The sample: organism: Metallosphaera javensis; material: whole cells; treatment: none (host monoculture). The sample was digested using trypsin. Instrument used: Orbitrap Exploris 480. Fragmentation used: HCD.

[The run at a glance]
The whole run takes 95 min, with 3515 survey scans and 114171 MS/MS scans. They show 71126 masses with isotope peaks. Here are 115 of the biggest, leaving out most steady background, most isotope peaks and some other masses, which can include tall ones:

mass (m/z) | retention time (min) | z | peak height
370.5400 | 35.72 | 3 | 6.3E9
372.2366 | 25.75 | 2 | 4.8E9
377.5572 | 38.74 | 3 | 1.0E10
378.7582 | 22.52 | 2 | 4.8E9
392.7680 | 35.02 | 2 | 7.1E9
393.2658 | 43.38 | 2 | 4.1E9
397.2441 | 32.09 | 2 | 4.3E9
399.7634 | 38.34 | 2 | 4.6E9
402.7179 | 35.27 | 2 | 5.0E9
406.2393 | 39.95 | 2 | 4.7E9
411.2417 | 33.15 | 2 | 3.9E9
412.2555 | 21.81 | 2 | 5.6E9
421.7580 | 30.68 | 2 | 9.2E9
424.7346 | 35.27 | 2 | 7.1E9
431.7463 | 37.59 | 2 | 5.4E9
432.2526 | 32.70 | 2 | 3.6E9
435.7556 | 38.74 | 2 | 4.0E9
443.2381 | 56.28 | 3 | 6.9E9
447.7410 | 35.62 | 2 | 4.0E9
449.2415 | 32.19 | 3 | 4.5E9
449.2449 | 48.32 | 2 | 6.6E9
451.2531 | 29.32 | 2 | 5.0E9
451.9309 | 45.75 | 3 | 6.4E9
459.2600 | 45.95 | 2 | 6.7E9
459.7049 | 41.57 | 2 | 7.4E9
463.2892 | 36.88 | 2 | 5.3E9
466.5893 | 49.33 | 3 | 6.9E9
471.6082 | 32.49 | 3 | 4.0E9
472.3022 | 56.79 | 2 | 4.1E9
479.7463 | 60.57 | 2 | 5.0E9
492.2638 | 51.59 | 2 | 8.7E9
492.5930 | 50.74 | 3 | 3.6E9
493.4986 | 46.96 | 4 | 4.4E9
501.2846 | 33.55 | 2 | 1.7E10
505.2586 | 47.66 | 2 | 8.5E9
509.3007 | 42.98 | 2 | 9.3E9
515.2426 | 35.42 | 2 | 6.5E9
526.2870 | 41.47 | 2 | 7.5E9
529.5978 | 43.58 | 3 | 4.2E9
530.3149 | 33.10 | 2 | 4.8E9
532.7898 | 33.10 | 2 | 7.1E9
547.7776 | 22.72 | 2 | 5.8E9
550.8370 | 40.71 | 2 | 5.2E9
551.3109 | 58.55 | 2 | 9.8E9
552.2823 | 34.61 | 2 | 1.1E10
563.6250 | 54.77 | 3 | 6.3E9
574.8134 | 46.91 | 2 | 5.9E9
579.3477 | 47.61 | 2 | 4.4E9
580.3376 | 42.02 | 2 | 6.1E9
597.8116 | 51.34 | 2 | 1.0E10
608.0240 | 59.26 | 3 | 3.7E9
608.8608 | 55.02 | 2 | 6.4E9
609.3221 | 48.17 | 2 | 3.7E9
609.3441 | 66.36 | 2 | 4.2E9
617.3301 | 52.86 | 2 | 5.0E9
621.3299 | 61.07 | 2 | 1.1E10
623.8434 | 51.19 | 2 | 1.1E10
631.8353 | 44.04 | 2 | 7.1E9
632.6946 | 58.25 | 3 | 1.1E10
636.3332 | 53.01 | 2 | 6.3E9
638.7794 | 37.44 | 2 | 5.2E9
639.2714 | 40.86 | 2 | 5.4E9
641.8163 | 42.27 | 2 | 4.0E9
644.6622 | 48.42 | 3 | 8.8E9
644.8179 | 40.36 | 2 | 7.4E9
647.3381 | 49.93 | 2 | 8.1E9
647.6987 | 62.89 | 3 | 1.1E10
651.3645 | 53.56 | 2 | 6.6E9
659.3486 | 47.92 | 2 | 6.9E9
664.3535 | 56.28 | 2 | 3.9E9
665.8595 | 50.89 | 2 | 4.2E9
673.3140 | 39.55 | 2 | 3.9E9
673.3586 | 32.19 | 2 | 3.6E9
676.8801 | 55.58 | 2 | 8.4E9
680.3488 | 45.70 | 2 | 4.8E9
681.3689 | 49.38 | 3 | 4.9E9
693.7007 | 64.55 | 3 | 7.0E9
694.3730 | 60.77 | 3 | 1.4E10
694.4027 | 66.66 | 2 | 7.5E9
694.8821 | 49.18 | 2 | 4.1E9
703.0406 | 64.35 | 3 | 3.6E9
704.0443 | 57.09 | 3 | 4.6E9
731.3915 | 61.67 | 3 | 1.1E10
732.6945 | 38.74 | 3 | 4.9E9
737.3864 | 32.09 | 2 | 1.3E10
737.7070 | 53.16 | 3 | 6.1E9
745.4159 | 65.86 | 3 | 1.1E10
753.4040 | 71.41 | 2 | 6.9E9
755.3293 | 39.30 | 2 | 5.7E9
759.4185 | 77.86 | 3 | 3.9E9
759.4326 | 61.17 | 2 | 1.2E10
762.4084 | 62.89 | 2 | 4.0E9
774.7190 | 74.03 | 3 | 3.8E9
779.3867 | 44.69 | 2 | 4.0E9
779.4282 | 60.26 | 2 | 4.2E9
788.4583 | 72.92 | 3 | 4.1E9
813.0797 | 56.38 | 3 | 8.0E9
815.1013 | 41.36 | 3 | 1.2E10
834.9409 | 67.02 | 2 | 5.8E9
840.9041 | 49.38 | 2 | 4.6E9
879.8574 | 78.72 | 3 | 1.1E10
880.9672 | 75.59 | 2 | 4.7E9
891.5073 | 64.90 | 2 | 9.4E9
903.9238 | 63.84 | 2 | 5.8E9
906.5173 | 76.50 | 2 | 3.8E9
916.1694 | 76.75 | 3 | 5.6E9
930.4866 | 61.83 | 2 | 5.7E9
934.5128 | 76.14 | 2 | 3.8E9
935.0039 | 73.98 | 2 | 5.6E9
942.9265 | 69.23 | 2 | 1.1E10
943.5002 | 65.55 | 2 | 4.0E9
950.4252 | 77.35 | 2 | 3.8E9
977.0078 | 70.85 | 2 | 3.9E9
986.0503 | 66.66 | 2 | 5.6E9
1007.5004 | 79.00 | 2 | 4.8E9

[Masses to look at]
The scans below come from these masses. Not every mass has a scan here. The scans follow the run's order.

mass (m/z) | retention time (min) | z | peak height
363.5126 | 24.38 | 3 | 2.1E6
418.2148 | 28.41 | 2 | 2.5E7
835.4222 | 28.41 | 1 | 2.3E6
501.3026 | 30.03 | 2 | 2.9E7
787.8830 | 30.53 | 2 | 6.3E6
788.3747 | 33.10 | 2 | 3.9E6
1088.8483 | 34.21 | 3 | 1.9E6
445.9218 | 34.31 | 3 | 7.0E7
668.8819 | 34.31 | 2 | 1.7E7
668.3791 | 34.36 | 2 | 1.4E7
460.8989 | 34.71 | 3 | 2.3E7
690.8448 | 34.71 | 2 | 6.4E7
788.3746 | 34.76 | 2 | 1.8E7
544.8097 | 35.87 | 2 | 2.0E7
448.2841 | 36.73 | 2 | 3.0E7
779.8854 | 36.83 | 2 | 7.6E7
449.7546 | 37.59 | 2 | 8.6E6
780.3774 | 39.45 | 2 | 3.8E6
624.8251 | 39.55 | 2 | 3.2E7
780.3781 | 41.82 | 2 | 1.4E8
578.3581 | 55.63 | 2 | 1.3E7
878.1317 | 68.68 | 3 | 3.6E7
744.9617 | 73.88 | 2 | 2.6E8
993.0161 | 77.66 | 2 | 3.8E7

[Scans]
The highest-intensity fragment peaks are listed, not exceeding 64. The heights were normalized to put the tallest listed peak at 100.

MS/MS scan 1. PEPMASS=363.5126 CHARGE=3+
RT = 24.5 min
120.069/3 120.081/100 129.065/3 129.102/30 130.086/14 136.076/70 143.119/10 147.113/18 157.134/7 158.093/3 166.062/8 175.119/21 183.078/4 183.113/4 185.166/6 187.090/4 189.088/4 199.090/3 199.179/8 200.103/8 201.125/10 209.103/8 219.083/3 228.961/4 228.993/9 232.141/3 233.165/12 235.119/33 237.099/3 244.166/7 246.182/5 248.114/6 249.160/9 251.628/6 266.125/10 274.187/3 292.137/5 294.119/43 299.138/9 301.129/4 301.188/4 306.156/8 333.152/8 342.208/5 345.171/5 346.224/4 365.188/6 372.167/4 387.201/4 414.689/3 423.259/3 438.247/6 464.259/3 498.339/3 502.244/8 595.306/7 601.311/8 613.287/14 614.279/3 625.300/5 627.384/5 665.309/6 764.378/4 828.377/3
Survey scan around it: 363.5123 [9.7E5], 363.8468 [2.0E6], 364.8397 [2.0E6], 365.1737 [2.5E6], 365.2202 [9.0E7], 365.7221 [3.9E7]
Candidates: {"FIYYHAM(+15.99)K": "confident, 99%"}
Peak assignments:
  120.081 immonium F
  136.076 immonium Y
  129.102 y1-H2O
  147.113 y1
  130.086 y1-NH3
  233.165 a2
  333.152 y5^2+
  601.311 y5-CH4SO
  502.244 y4
  665.309 y5
  438.247 y4-CH4SO
  251.628 y4^2+
  365.188 y3
  301.188 y3-CH4SO
  764.378 y6-CH4SO
  372.167 int. YHA
  414.689 y6^2+
  828.377 y6

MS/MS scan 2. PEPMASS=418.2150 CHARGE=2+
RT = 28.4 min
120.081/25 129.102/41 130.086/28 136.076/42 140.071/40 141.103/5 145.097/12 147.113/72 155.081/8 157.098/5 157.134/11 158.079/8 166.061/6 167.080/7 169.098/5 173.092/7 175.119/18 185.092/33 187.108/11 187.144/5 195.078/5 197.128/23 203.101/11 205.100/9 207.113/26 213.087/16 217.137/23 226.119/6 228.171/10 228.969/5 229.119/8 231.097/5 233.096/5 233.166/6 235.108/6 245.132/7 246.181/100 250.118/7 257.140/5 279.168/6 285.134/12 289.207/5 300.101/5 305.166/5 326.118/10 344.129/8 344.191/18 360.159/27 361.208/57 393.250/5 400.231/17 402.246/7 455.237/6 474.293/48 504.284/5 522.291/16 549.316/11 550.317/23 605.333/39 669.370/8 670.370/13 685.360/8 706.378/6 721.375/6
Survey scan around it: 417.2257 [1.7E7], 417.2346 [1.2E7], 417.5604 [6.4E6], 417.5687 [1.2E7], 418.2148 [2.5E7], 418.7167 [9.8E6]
Candidates: {"ETMIDVK": "probable, 95%"}
Peak assignments:
  246.181 y2
  147.113 y1
  361.208 y3
  474.293 y4
  129.102 y1-H2O
  605.333 y5
  130.086 y1-NH3
  360.159 int. MID
  213.087 b2-H2O
  203.101 a2
  228.171 y2-H2O
  344.129 b3-H2O
  706.378 y6
  231.097 b2

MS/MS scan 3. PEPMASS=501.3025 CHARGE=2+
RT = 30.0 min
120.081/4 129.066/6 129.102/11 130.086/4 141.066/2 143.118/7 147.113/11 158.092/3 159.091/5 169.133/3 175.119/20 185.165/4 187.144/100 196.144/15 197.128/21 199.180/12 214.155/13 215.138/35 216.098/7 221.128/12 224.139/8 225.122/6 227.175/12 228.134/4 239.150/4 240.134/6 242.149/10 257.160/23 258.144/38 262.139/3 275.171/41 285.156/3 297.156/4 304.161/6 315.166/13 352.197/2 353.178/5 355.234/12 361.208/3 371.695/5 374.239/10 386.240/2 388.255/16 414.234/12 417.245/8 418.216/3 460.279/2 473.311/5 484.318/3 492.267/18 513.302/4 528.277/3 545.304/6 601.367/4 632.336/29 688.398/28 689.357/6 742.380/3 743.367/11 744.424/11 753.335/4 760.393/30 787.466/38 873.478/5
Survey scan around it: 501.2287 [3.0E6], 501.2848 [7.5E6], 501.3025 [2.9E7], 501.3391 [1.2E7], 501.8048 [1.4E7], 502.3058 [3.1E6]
Candidates: {"TLVSQVVQK": "confident, 99%"}
Peak assignments:
  187.144 a2
  275.171 y2
  787.466 y7
  258.144 y2-NH3
  215.138 b2
  688.398 y6
  257.160 y2-H2O
  197.128 b2-H2O
  414.234 int. VSQV
  147.113 y1
  129.102 y1-H2O
  374.239 y3
  216.098 int. SQ
  473.311 y4
  228.134 int. QV
  130.086 y1-NH3
  601.367 y5
Probable co-eluting peptide: SGIGQVVVDK (2+, m/z 501.28): y2 262.139, b4 315.166, y3 361.208, y4 460.279, y7 744.424

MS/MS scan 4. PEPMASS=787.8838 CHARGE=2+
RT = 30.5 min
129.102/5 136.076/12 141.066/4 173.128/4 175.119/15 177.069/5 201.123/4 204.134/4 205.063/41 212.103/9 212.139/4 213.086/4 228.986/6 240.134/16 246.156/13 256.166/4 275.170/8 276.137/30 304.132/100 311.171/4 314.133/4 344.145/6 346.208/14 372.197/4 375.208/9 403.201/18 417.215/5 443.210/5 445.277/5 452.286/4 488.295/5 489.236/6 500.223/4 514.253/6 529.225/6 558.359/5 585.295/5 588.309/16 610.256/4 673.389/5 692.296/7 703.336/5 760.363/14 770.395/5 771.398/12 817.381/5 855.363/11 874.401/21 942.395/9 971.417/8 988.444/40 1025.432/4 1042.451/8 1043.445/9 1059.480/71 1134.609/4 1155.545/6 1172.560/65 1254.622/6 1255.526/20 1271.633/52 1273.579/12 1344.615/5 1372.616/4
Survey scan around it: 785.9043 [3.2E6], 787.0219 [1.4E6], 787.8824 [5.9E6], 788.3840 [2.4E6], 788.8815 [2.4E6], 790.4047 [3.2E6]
Candidates: {"M(+15.99)GVVLANGNDVNEAR": "confident, 99%"}
Peak assignments:
  304.132 b3
  1059.480 y10
  1172.560 y11
  1271.633 y12
  205.063 b2
  988.444 y9
  276.137 a3
  874.401 y8
  403.201 b4
  240.134 b3-CH4SO
  588.309 y5
  175.119 y1
  246.156 y2
  375.208 a4
  1042.451 y10-NH3
  971.417 y9-NH3
  1155.545 y11-NH3
  489.236 y4
  817.381 y7
  177.069 a2
  703.336 y6
  256.166 int. GVV
  141.066 b2-CH4SO
  452.286 b5-CH4SO
Probable co-eluting peptide: ERNEYYSTETVAD (2+, m/z 788.84): b5 692.296, b6 855.363, b7 942.395, b8 1043.445

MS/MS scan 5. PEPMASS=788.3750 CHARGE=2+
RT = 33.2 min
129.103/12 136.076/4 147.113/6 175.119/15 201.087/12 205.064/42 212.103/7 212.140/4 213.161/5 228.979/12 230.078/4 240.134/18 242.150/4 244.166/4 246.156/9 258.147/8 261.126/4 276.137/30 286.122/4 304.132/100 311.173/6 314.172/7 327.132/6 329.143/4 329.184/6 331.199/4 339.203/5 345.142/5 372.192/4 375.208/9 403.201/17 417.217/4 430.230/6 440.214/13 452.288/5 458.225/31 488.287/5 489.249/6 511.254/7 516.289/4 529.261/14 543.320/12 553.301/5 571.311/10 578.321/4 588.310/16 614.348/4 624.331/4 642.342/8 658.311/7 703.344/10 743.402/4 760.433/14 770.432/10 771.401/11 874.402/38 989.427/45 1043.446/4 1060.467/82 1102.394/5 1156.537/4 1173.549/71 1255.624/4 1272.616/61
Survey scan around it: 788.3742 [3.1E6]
Against scan 4, this peptide measures about 0.98 Da heavier. Shared peaks include scan 4's b2, b3, b4, y1, y2, y5, y6 and y8. Shifted by that mass: that scan's y9 to 989.427, y10 to 1060.467, y11 to 1173.549, y12 to 1272.616.
Candidates: {"M(+15.99)GVVLAN(+0.98)GNDVNEAR": "confident, 99%"}
Peak assignments:
  304.132 b3
  1060.467 y10
  1173.549 y11
  1272.616 y12
  989.427 y9
  205.064 b2
  874.402 y8
  276.137 a3
  240.134 b3-CH4SO
  403.201 b4
  588.310 y5
  175.119 y1
  201.087 int. EA
  703.344 y6
  375.208 a4
  246.156 y2
  339.203 b4-CH4SO
  452.288 b5-CH4SO
  488.287 a5
  213.161 int. VL
  516.289 b5
  230.078 int. ND
  286.122 b3-H2O
  1043.446 y10-NH3
  329.143 int. NDV

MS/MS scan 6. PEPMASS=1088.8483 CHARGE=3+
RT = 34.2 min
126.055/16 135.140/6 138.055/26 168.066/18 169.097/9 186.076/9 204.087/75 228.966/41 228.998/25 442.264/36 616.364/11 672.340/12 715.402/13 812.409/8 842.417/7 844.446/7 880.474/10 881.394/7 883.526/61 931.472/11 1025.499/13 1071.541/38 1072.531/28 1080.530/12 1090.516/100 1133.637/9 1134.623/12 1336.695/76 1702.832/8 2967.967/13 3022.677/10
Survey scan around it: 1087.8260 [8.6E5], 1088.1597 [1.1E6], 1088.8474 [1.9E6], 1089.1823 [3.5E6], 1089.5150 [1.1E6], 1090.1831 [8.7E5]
Candidates: no confident match

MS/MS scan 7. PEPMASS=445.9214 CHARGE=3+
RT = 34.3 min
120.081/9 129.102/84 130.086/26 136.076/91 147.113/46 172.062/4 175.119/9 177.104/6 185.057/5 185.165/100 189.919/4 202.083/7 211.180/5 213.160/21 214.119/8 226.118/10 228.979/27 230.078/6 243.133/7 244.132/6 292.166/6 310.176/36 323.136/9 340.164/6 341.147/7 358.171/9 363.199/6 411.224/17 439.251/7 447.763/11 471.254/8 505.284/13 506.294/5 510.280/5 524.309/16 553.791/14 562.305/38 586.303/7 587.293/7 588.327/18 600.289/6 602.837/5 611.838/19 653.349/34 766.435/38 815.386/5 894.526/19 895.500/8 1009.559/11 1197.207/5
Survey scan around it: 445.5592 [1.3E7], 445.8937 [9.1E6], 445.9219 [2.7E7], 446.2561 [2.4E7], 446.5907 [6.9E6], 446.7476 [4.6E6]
Candidates: {"LVNDKIELTYK": "confident, 99%"}
Peak assignments:
  185.165 a2
  136.076 immonium Y
  129.102 y1-H2O
  147.113 y1
  562.305 y9^2+
  766.435 y6
  310.176 y2
  653.349 y5
  130.086 y1-NH3
  213.160 b2
  611.838 y10^2+
  894.526 y7
  411.224 y3
  524.309 y4
  553.791 y9-NH3^2+
  505.284 y8^2+
  1009.559 y8
  358.171 int. NDK
  471.254 int. NDKI
  214.119 int. VN
  202.083 int. ND-CO
  243.133 int. IE
  439.251 y7-NH3^2+
  230.078 int. ND
  292.166 y2-H2O
  244.132 int. DK
  602.837 y10-H2O^2+
  506.294 y4-H2O

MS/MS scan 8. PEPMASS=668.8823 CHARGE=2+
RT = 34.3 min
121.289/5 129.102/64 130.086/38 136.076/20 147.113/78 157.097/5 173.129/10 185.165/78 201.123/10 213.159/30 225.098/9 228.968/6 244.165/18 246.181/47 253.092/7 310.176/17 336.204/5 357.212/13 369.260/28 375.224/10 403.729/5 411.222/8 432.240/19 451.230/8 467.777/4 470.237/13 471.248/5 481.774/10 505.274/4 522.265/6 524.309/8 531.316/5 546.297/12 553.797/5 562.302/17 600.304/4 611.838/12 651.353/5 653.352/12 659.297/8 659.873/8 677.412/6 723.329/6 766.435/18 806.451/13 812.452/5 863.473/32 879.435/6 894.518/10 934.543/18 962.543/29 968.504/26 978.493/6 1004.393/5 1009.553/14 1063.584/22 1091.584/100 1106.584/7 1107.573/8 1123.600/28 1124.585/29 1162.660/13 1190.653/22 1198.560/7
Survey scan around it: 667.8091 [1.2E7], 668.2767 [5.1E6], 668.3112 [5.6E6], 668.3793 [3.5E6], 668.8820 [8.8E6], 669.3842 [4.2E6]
Candidates: {"LVNDKIELTYK as its M+1 isotope": "confident, 99%"}
Peak assignments:
  147.113 y1
  185.165 a2
  129.102 y1-H2O
  130.086 y1-NH3
  213.159 b2
  1123.600 y9
  136.076 immonium Y
  766.435 y6
  310.176 y2
  562.302 y9^2+
  1009.553 y8
  357.212 int. DKI
  653.352 y5
  611.838 y10^2+
  411.222 y3
  524.309 y4
  659.873 precursor-NH3^2+
  1106.584 y9-NH3
  812.452 b7

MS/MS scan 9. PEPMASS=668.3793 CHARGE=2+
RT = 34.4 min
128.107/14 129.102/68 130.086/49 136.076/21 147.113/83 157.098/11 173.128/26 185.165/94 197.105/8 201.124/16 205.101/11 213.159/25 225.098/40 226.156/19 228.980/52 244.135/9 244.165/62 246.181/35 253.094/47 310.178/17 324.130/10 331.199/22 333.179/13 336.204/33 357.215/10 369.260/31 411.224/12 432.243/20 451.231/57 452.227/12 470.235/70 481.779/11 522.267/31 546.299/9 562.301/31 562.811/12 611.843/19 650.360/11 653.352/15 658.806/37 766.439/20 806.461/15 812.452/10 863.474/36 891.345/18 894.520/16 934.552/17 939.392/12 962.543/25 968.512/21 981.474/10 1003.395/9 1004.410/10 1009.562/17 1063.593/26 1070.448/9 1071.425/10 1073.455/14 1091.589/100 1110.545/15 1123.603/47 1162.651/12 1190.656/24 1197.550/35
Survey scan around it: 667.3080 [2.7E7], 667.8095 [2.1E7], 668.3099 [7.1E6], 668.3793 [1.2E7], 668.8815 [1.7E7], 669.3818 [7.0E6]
Same neutral mass as scan 7, at another charge and at about the same time. Shared peaks include that scan's y2, y3, y5, y6, y7, y8, y9^2+ and y10^2+.
Candidates: {"LVNDKIELTYK": "confident, 99%"}
Peak assignments:
  185.165 a2
  147.113 y1
  129.102 y1-H2O
  130.086 y1-NH3
  1123.603 y9
  562.301 y9^2+
  213.159 b2
  136.076 immonium Y
  766.439 y6
  611.843 y10^2+
  1009.562 y8
  310.178 y2
  894.520 y7
  653.352 y5
  411.224 y3
  812.452 b7
  357.215 int. DKI

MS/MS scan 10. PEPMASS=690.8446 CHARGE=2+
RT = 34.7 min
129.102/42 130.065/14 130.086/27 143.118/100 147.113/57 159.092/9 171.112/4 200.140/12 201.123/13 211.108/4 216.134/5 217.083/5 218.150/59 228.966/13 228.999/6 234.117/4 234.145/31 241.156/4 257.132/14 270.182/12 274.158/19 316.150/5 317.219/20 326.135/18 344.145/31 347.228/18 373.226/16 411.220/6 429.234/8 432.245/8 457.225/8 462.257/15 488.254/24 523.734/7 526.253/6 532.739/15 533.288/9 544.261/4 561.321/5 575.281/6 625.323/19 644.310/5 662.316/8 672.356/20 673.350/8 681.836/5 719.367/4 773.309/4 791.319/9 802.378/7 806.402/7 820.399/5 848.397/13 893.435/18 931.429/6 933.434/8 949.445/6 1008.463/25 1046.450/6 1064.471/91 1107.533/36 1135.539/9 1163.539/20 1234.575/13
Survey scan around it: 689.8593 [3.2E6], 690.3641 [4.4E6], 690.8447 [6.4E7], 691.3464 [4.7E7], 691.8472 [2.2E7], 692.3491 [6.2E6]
Candidates: {"MKVDSTWTDVAK": "confident, 98%"}
Peak assignments:
  143.118 int. VA-CO
  1064.471 b9
  218.150 y2
  147.113 y1
  129.102 y1-H2O
  130.086 y1-NH3
  317.219 y3
  1163.539 b10
  625.323 y11^2+
  532.739 b9^2+
  1234.575 b11
  201.123 y2-NH3
  848.397 b7
  200.140 y2-H2O
  159.092 immonium W
  533.288 y5
  1135.539 a10
  432.245 y4
  662.316 b6
  523.734 b9-H2O^2+
  949.445 b8
  931.429 b8-H2O
  644.310 b6-H2O
  316.150 int. TDV
  217.083 int. TD
  681.836 precursor-H2O^2+
  820.399 a7
  171.112 int. VA
  719.367 y6

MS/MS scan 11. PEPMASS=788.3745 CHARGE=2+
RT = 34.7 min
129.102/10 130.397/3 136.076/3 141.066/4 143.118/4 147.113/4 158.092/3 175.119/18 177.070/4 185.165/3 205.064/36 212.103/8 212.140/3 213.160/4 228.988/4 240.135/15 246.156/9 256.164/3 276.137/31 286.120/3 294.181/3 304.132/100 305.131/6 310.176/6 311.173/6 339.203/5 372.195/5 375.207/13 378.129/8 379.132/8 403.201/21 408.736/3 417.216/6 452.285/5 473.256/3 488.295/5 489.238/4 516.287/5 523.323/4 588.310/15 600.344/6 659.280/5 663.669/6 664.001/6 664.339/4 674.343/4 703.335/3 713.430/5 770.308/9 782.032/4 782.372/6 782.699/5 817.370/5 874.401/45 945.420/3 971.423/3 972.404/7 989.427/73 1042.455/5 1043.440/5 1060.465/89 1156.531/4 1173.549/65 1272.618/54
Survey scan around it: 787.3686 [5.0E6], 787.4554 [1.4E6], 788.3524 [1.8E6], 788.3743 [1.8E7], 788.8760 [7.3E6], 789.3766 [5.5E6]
The same precursor as scan 5, but 2 min later. The peaks in common include that scan's y2, y5, y6, y8, y9, y10, y11 and y12.
Candidates: {"M(+15.99)GVVLAN(+0.98)GNDVNEAR": "confident, 99%"}
Peak assignments:
  304.132 b3
  1060.465 y10
  989.427 y9
  1173.549 y11
  1272.618 y12
  874.401 y8
  205.064 b2
  276.137 a3
  403.201 b4
  175.119 y1
  588.310 y5
  240.135 b3-CH4SO
  375.207 a4
  246.156 y2
  972.404 y9-NH3
  1043.440 y10-NH3
  516.287 b5
  339.203 b4-CH4SO
  1042.455 y10-H2O
  452.285 b5-CH4SO
  177.070 a2
  489.238 y4
  213.160 int. VL
  523.323 b6-CH4SO
  1156.531 y11-NH3
  141.066 b2-CH4SO
  256.164 int. GVV
  286.120 b3-H2O
  703.335 y6
  185.165 int. VL-CO
  158.092 y1-NH3

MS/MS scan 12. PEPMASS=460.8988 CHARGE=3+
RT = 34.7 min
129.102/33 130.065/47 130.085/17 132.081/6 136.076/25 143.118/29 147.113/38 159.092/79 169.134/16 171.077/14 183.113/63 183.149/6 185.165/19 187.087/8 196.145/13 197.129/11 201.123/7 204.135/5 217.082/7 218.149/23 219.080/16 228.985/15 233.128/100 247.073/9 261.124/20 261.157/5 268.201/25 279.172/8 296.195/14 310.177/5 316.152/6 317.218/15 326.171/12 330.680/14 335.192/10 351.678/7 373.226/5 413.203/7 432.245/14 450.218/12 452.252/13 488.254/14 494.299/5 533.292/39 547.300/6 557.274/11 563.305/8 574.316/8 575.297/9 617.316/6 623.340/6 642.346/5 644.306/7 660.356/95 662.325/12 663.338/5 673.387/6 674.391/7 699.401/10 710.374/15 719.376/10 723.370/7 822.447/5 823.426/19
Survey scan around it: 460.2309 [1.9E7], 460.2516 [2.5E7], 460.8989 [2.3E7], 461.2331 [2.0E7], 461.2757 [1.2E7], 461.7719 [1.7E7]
The same neutral mass as scan 10, at another charge and at about the same time. Recurring here: that scan's b6, y1, y2, y3, y4, y5 and y6.
Candidates: {"MKVDSTWTDVAK": "confident, 99%"}
Peak assignments:
  159.092 immonium W
  533.292 y5
  147.113 y1
  129.102 y1-H2O
  218.149 y2
  130.085 y1-NH3
  317.218 y3
  432.245 y4
  662.325 b6
  719.376 y6
  351.678 y6-NH3^2+
  644.306 b6-H2O
  201.123 y2-NH3
  316.152 int. TDV

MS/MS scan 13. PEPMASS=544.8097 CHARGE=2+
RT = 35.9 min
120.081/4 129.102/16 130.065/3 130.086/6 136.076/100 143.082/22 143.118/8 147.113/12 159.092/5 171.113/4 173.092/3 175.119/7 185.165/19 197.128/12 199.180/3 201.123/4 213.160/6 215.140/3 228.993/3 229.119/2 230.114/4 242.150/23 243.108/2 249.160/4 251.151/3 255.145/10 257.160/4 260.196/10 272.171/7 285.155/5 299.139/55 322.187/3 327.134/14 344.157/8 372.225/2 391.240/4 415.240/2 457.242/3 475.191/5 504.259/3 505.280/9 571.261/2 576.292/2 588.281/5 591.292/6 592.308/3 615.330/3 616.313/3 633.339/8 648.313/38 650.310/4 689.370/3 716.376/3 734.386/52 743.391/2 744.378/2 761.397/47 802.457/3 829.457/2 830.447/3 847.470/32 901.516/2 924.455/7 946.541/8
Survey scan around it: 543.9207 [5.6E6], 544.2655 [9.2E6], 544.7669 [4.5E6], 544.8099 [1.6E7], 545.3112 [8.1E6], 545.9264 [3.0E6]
Candidates: {"AAVITQNMLK": "confident, 99%"}
Peak assignments:
  734.386 y6
  847.470 y7
  242.150 b3
  143.082 b2
  129.102 y1-H2O
  147.113 y1
  260.196 y2
  505.280 y4
  633.339 y5
  946.541 y8
  344.157 int. TQN
  130.086 y1-NH3
  391.240 y3
  616.313 y5-NH3
  716.376 y6-H2O
  830.447 y7-NH3
  457.242 int. ITQN
  829.457 y7-H2O

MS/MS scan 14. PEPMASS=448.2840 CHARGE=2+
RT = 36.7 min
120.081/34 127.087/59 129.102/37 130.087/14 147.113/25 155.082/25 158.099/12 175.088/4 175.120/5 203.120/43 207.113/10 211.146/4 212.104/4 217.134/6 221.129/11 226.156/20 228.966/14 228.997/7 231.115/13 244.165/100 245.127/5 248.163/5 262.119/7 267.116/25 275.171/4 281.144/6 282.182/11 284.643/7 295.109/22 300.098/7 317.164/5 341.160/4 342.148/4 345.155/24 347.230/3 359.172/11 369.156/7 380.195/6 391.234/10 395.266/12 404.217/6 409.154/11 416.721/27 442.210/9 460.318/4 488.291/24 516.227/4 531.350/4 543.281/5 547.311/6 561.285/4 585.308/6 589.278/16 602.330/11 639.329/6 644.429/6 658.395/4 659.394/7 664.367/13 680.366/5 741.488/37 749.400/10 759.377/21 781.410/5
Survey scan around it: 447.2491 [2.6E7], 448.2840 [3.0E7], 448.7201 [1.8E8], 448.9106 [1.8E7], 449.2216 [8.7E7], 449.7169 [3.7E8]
Candidates: {"GPPLALVTK": "confident, 99%"}
Peak assignments:
  127.087 a2
  741.488 y7
  129.102 y1-H2O
  155.082 b2
  147.113 y1
  130.087 y1-NH3
  395.266 int. PLAL
  282.182 int. PLA
  644.429 y6
  248.163 y2
  460.318 y4
  531.350 y5
  347.230 y3
Probable co-eluting peptide: M(+15.99)FNPFPK (2+, m/z 448.72): y2 244.165, b2 295.109, y3 391.234, b3 409.154, y4 488.291, y5 602.330, y6 749.400

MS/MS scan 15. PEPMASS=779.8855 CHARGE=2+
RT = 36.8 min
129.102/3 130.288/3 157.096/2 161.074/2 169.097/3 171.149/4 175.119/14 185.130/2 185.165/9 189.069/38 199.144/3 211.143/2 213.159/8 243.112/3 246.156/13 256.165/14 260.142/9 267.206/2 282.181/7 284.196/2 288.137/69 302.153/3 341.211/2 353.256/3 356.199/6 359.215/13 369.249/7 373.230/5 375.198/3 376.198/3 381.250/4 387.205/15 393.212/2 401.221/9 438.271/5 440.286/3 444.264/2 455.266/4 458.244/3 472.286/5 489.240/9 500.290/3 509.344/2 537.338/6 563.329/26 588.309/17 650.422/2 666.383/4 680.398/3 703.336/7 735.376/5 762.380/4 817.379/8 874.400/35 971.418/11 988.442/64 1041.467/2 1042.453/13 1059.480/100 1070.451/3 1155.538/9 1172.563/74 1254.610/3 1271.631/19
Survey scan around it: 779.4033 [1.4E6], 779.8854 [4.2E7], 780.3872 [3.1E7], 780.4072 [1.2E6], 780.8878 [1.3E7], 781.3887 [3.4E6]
Relative to scan 4, this peptide measures about 16.00 Da lighter. Shared peaks include scan 4's y5, y6, y7, y8, y9, y10, y11 and y12. Shifted by that mass: that scan's b2 to 189.069, b3 to 288.137, b4 to 387.205.
Candidates: {"MGVVLANGNDVNEAR": "confident, 99%"}
Peak assignments:
  1059.480 y10
  1172.563 y11
  288.137 b3
  988.442 y9
  189.069 b2
  874.400 y8
  1271.631 y12
  588.309 y5
  387.205 b4
  256.165 int. GVV
  175.119 y1
  246.156 y2
  1042.453 y10-NH3
  971.418 y9-NH3
  260.142 a3
  1155.538 y11-NH3
  185.165 int. VL-CO
  489.240 y4
  817.379 y7
  213.159 int. VL
  703.336 y6
  369.249 int. GVVL
  171.149 int. VV-CO
  500.290 b5
  199.144 int. VV
  129.102 int. GV-CO
  375.198 y3
  1254.610 y12-NH3
  1041.467 y10-H2O
  284.196 int. VLA
  157.096 int. GV
  161.074 a2

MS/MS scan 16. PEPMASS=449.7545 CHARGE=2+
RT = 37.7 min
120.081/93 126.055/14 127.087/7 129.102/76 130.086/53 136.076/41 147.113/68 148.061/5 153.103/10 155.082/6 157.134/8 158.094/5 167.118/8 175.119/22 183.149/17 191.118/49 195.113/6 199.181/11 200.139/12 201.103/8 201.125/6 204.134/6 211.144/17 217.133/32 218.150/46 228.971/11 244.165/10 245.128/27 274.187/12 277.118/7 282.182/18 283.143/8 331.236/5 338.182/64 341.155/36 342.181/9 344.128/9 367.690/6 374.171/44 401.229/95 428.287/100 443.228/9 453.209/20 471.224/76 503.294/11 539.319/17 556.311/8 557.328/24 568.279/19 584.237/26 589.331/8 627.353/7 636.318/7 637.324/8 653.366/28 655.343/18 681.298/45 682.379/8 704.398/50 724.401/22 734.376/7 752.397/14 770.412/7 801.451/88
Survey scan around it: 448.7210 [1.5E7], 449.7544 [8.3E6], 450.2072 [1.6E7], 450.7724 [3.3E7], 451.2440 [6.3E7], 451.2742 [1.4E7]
Candidates: {"PPFEPLAK": "confident, 99%"}
Peak assignments:
  428.287 y4
  401.229 y7^2+
  120.081 immonium F
  801.451 y7
  471.224 b4
  129.102 y1-H2O
  147.113 y1
  130.086 y1-NH3
  704.398 y6
  218.150 y2
  374.171 int. PFE
  217.133 int. PF-CO
  245.128 int. PF
  557.328 y5
  724.401 a7
  453.209 b4-H2O
  568.279 b5
  655.343 int. PFEPLA
  282.182 int. PLA
  539.319 y5-H2O
  211.144 int. PL
  183.149 int. PL-CO
  752.397 b7
  200.139 y2-H2O
  342.181 b3
  443.228 a4
  167.118 a2
  277.118 int. FE
  201.125 y2-NH3
  195.113 b2
  331.236 y3

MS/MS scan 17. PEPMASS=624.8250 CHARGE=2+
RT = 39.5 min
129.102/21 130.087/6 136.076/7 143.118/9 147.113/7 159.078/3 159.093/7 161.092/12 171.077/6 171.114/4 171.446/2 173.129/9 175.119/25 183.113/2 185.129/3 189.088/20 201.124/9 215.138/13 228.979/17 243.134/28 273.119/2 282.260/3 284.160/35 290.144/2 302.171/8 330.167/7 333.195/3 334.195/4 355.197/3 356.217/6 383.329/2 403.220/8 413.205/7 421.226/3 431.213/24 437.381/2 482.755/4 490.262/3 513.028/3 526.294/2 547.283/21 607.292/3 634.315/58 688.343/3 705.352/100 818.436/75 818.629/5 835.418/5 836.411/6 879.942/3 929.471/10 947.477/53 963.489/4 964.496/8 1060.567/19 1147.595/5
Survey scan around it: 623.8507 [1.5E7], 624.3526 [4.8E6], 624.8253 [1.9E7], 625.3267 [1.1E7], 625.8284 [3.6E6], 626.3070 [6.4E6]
Candidates: {"TSLEIASGSLDR": "confident, 99%"}
Peak assignments:
  705.352 y7
  818.436 y8
  634.315 y6
  947.477 y9
  284.160 b3-H2O
  243.134 int. LE
  175.119 y1
  431.213 b4
  547.283 y5
  189.088 b2
  1060.567 y10
  215.138 int. LE-CO
  161.092 a2
  929.471 y9-H2O
  201.124 int. SL
  173.129 int. SL-CO
  302.171 b3
  403.220 a4
  413.205 b4-H2O
  330.167 int. SLE
  171.077 b2-H2O
  356.217 int. LEI
  1147.595 y11
  490.262 y4
  185.129 int. IA
  159.078 int. AS
  183.113 int. SL-H2O
  273.119 y2-NH3
  290.144 y2

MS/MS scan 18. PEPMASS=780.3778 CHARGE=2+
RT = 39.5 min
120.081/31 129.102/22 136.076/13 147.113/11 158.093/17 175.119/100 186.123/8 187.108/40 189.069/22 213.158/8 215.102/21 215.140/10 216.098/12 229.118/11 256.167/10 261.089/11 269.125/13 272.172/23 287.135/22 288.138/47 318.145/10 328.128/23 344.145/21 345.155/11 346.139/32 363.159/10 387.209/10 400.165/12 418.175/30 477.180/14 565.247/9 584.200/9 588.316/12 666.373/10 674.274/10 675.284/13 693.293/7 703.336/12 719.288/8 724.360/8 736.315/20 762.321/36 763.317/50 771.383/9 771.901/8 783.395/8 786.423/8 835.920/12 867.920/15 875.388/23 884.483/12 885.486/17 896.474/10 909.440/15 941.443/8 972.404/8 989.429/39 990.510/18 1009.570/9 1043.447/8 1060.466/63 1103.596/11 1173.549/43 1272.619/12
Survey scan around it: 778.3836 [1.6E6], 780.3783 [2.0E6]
Relative to scan 15, the neutral mass is about 0.98 Da heavier. Shared peaks include scan 15's b2, b3, b4, y1, y5 and y6. Moved by the same mass: that scan's y8 to 875.388, y9 to 989.429, y10 to 1060.466, y11 to 1173.549, y12 to 1272.619.
Candidates: {"MGVVLANGN(+0.98)DVNEAR": "probable, 95%"}
Peak assignments:
  175.119 y1
  1060.466 y10
  288.138 b3
  1173.549 y11
  989.429 y9
  875.388 y8
  189.069 b2
  158.093 y1-NH3
  588.316 y5
  1272.619 y12
  703.336 y6
  256.167 int. GVV
  387.209 b4
  1043.447 y10-NH3
  972.404 y9-NH3

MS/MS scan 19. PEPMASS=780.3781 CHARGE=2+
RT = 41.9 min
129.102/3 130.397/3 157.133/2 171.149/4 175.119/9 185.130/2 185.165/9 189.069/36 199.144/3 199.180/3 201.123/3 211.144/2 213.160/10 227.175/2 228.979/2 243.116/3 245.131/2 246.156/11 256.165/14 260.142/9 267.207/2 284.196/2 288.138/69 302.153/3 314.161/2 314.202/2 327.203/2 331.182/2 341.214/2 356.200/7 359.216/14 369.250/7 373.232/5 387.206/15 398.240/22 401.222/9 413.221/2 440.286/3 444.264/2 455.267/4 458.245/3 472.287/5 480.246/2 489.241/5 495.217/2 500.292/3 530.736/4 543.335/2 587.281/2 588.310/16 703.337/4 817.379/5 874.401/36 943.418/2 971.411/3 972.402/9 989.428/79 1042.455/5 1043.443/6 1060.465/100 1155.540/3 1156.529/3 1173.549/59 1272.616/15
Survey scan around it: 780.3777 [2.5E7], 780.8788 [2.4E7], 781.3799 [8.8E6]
Same precursor as scan 18, but 2 min later. A modification may sit on another residue here, which would move the fragments between the two sites. The peaks in common include scan 18's b4, y1, y5, y6, y9, y10, y11 and y12.
Candidates: {"MGVVLAN(+0.98)GNDVNEAR": "confident, 99%"}
Peak assignments:
  1060.465 y10
  989.428 y9
  288.138 b3
  1173.549 y11
  874.401 y8
  189.069 b2
  588.310 y5
  387.206 b4
  1272.616 y12
  256.165 int. GVV
  246.156 y2
  213.160 int. VL
  260.142 a3
  972.402 y9-NH3
  175.119 y1
  185.165 int. VL-CO
  369.250 int. GVVL
  1043.443 y10-NH3
  489.241 y4
  817.379 y7
  1042.455 y10-H2O
  530.736 y10^2+
  703.337 y6
  171.149 int. VV-CO
  199.144 int. VV
  500.292 b5
  971.411 y9-H2O
  1155.540 y11-H2O
  1156.529 y11-NH3
  284.196 int. VLA
  185.130 int. LA
  157.133 int. LA-CO
  495.217 y9^2+
  587.281 y11^2+

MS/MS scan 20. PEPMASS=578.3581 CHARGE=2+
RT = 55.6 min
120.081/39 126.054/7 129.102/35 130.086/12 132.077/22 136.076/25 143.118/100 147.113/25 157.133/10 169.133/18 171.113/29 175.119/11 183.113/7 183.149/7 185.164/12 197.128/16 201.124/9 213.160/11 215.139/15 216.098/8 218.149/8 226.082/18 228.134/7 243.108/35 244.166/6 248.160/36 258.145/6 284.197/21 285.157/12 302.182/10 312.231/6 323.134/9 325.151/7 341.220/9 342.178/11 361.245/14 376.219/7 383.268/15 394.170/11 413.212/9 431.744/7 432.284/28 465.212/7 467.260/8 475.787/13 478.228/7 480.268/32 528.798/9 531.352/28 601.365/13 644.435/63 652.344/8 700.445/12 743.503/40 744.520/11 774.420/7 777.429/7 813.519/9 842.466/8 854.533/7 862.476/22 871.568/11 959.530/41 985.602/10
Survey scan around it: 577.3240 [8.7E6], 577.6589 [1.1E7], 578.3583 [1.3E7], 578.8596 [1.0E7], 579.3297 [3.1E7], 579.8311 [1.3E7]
Candidates: {"GLNQVIVAITK": "confident, 99%"}
Peak assignments:
  143.118 a2
  644.435 y6
  743.503 y7
  248.160 y2
  129.102 y1-H2O
  171.113 b2
  531.352 y5
  432.284 y4
  147.113 y1
  284.197 int. IVA
  383.268 int. VIVA
  361.245 y3
  285.157 b3
  130.086 y1-NH3
  342.178 int. NQV
  871.568 y8
  985.602 y9
  341.220 int. QVI
  413.212 b4
  854.533 y8-NH3
  312.231 int. VIV

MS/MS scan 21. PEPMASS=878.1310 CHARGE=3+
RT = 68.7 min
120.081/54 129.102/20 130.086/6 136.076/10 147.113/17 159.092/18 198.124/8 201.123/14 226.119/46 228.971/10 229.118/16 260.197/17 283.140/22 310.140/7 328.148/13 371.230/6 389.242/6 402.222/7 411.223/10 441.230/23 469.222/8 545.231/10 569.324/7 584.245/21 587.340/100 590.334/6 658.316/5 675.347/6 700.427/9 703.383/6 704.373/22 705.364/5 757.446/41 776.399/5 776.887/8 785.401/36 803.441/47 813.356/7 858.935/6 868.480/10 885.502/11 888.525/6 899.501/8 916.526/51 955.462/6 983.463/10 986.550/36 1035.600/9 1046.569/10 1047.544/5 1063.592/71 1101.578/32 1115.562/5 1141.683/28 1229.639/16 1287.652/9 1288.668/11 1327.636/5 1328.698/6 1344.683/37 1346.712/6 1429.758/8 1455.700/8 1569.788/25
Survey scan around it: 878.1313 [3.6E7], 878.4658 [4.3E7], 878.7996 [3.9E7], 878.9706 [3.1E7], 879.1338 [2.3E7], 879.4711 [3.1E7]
Candidates: {"KLQGYNVLFPQGWDTQGLPTELK": "confident, 99%"}
Peak assignments:
  587.340 y5
  1063.592 b9
  120.081 immonium F
  916.526 b8
  803.441 b7
  226.119 int. PQ
  757.446 y7
  1344.683 y12
  986.550 y9
  785.401 y14^2+
  1101.578 y10
  1569.788 y14
  283.140 int. PQG
  704.373 b6
  584.245 int. PQGWD
  129.102 y1-H2O
  159.092 immonium W
  147.113 y1
  260.197 y2
  328.148 int. PTE
  885.502 y8
  1046.569 b9-NH3
  868.480 y8-NH3
  136.076 immonium Y
  1035.600 a9
  1287.652 y11
  700.427 y6
  776.887 y14-NH3^2+
  198.124 int. PQ-CO
  469.222 int. PQGW
  1455.700 y13-NH3
  899.501 b8-NH3
  310.140 int. PTE-H2O
  569.324 y5-H2O
  402.222 b7^2+
  858.935 y15^2+
  371.230 y3-H2O
  590.334 b5
  1328.698 b12-NH3
  888.525 a8
  389.242 y3
  130.086 y1-NH3
  1327.636 y12-NH3
  776.399 y14-H2O^2+

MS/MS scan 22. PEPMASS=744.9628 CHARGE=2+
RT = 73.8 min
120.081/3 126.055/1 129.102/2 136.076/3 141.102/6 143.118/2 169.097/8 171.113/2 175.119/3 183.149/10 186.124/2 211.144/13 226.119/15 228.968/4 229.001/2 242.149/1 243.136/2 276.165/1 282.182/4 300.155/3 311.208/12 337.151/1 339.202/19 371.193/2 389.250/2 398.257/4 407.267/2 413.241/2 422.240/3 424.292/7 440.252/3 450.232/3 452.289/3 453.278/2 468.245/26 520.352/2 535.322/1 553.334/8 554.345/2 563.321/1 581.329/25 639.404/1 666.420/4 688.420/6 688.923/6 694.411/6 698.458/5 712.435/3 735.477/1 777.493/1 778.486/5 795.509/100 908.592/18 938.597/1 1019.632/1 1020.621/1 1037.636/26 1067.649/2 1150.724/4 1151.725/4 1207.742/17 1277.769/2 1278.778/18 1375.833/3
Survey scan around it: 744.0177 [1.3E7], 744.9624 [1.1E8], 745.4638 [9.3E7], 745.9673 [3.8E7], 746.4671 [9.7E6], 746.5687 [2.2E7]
Candidates: {"IPAGLEIPPLVLTR": "confident, 99%"}
Peak assignments:
  795.509 y7
  468.245 int. PAGLE
  1037.636 y9
  581.329 b6
  339.202 b4
  908.592 y8
  1278.778 y12
  1207.742 y11
  226.119 int. PAG
  211.144 b2
  311.208 a4
  183.149 a2
  169.097 int. PA
  553.334 a6
  424.292 a5
  141.102 int. PA-CO
  688.923 y13^2+ iso1
  694.411 b7
  688.420 y13^2+
  698.458 y6
  778.486 y7-NH3
  1151.725 y10 iso1
  1150.724 y10
  282.182 b3
  666.420 a7
  398.257 y7^2+
  452.289 b5
  175.119 y1
  1375.833 y13
  300.155 int. GLE
  371.193 int. AGLE
  407.267 int. PPLV
  243.136 int. LE
  171.113 int. GL
  413.241 int. GLEI
  143.118 int. GL-CO
  520.352 int. PPLVL
  389.250 y3
  1019.632 y9-H2O
  242.149 int. AGL
  563.321 b6-H2O
  276.165 y2
  777.493 y7-H2O

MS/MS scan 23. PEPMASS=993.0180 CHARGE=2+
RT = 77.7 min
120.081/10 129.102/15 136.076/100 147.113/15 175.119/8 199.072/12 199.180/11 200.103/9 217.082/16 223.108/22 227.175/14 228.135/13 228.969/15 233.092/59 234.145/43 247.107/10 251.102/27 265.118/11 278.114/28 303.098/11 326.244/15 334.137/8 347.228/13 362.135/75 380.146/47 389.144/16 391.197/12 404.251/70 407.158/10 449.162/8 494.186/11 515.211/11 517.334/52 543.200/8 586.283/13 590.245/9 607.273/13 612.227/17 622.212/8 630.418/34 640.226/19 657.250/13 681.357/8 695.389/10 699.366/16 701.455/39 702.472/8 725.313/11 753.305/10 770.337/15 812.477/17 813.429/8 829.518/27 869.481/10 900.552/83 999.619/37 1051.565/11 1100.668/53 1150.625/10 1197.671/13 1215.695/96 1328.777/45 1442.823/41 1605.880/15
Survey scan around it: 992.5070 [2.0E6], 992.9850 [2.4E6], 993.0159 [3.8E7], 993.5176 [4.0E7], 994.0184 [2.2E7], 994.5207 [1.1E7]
Candidates: {"YSEYNLDTVAQALLGLSK": "confident, 99%"}
Peak assignments:
  136.076 immonium Y
  1215.695 y12
  900.552 y9
  362.135 b3-H2O
  404.251 y4
  233.092 b2-H2O
  1100.668 y11
  517.334 y5
  380.146 b3
  1328.777 y13
  234.145 y2
  1442.823 y14
  701.455 y7
  999.619 y10
  630.418 y6
  278.114 int. YN
  829.518 y8
  251.102 b2
  223.108 a2
  640.226 b5-NH3
  389.144 int. EYN-H2O
  217.082 int. SE
  1605.880 y15
  770.337 b6
  129.102 y1-H2O
  147.113 y1
  227.175 int. LL
  347.228 y3
  228.135 int. NL
  657.250 b5
  199.072 int. SE-H2O
  391.197 int. YNL
  494.186 int. SEYN
  199.180 int. LL-CO
  753.305 b6-NH3
  407.158 int. EYN
  200.103 int. AQ

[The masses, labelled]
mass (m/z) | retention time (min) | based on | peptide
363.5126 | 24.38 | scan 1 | FIYYHAM(+15.99)K
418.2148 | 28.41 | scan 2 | ETMIDVK
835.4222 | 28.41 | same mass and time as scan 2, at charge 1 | ETMIDVK
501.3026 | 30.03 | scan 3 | TLVSQVVQK
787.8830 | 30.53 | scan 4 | M(+15.99)GVVLANGNDVNEAR
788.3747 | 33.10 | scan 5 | M(+15.99)GVVLAN(+0.98)GNDVNEAR
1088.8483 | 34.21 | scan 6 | no label
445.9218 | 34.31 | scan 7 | LVNDKIELTYK
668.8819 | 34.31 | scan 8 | LVNDKIELTYK as its M+1 isotope
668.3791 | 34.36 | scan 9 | LVNDKIELTYK
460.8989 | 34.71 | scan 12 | MKVDSTWTDVAK
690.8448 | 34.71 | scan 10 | MKVDSTWTDVAK
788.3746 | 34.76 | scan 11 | M(+15.99)GVVLAN(+0.98)GNDVNEAR
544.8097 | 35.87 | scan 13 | AAVITQNMLK
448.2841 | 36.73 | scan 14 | GPPLALVTK
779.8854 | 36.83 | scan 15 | MGVVLANGNDVNEAR
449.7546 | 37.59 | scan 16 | PPFEPLAK
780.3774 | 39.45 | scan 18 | MGVVLANGN(+0.98)DVNEAR
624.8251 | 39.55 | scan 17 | TSLEIASGSLDR
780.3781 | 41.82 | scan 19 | MGVVLAN(+0.98)GNDVNEAR
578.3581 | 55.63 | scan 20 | GLNQVIVAITK
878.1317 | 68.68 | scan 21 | KLQGYNVLFPQGWDTQGLPTELK
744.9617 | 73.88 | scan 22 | IPAGLEIPPLVLTR
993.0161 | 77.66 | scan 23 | YSEYNLDTVAQALLGLSK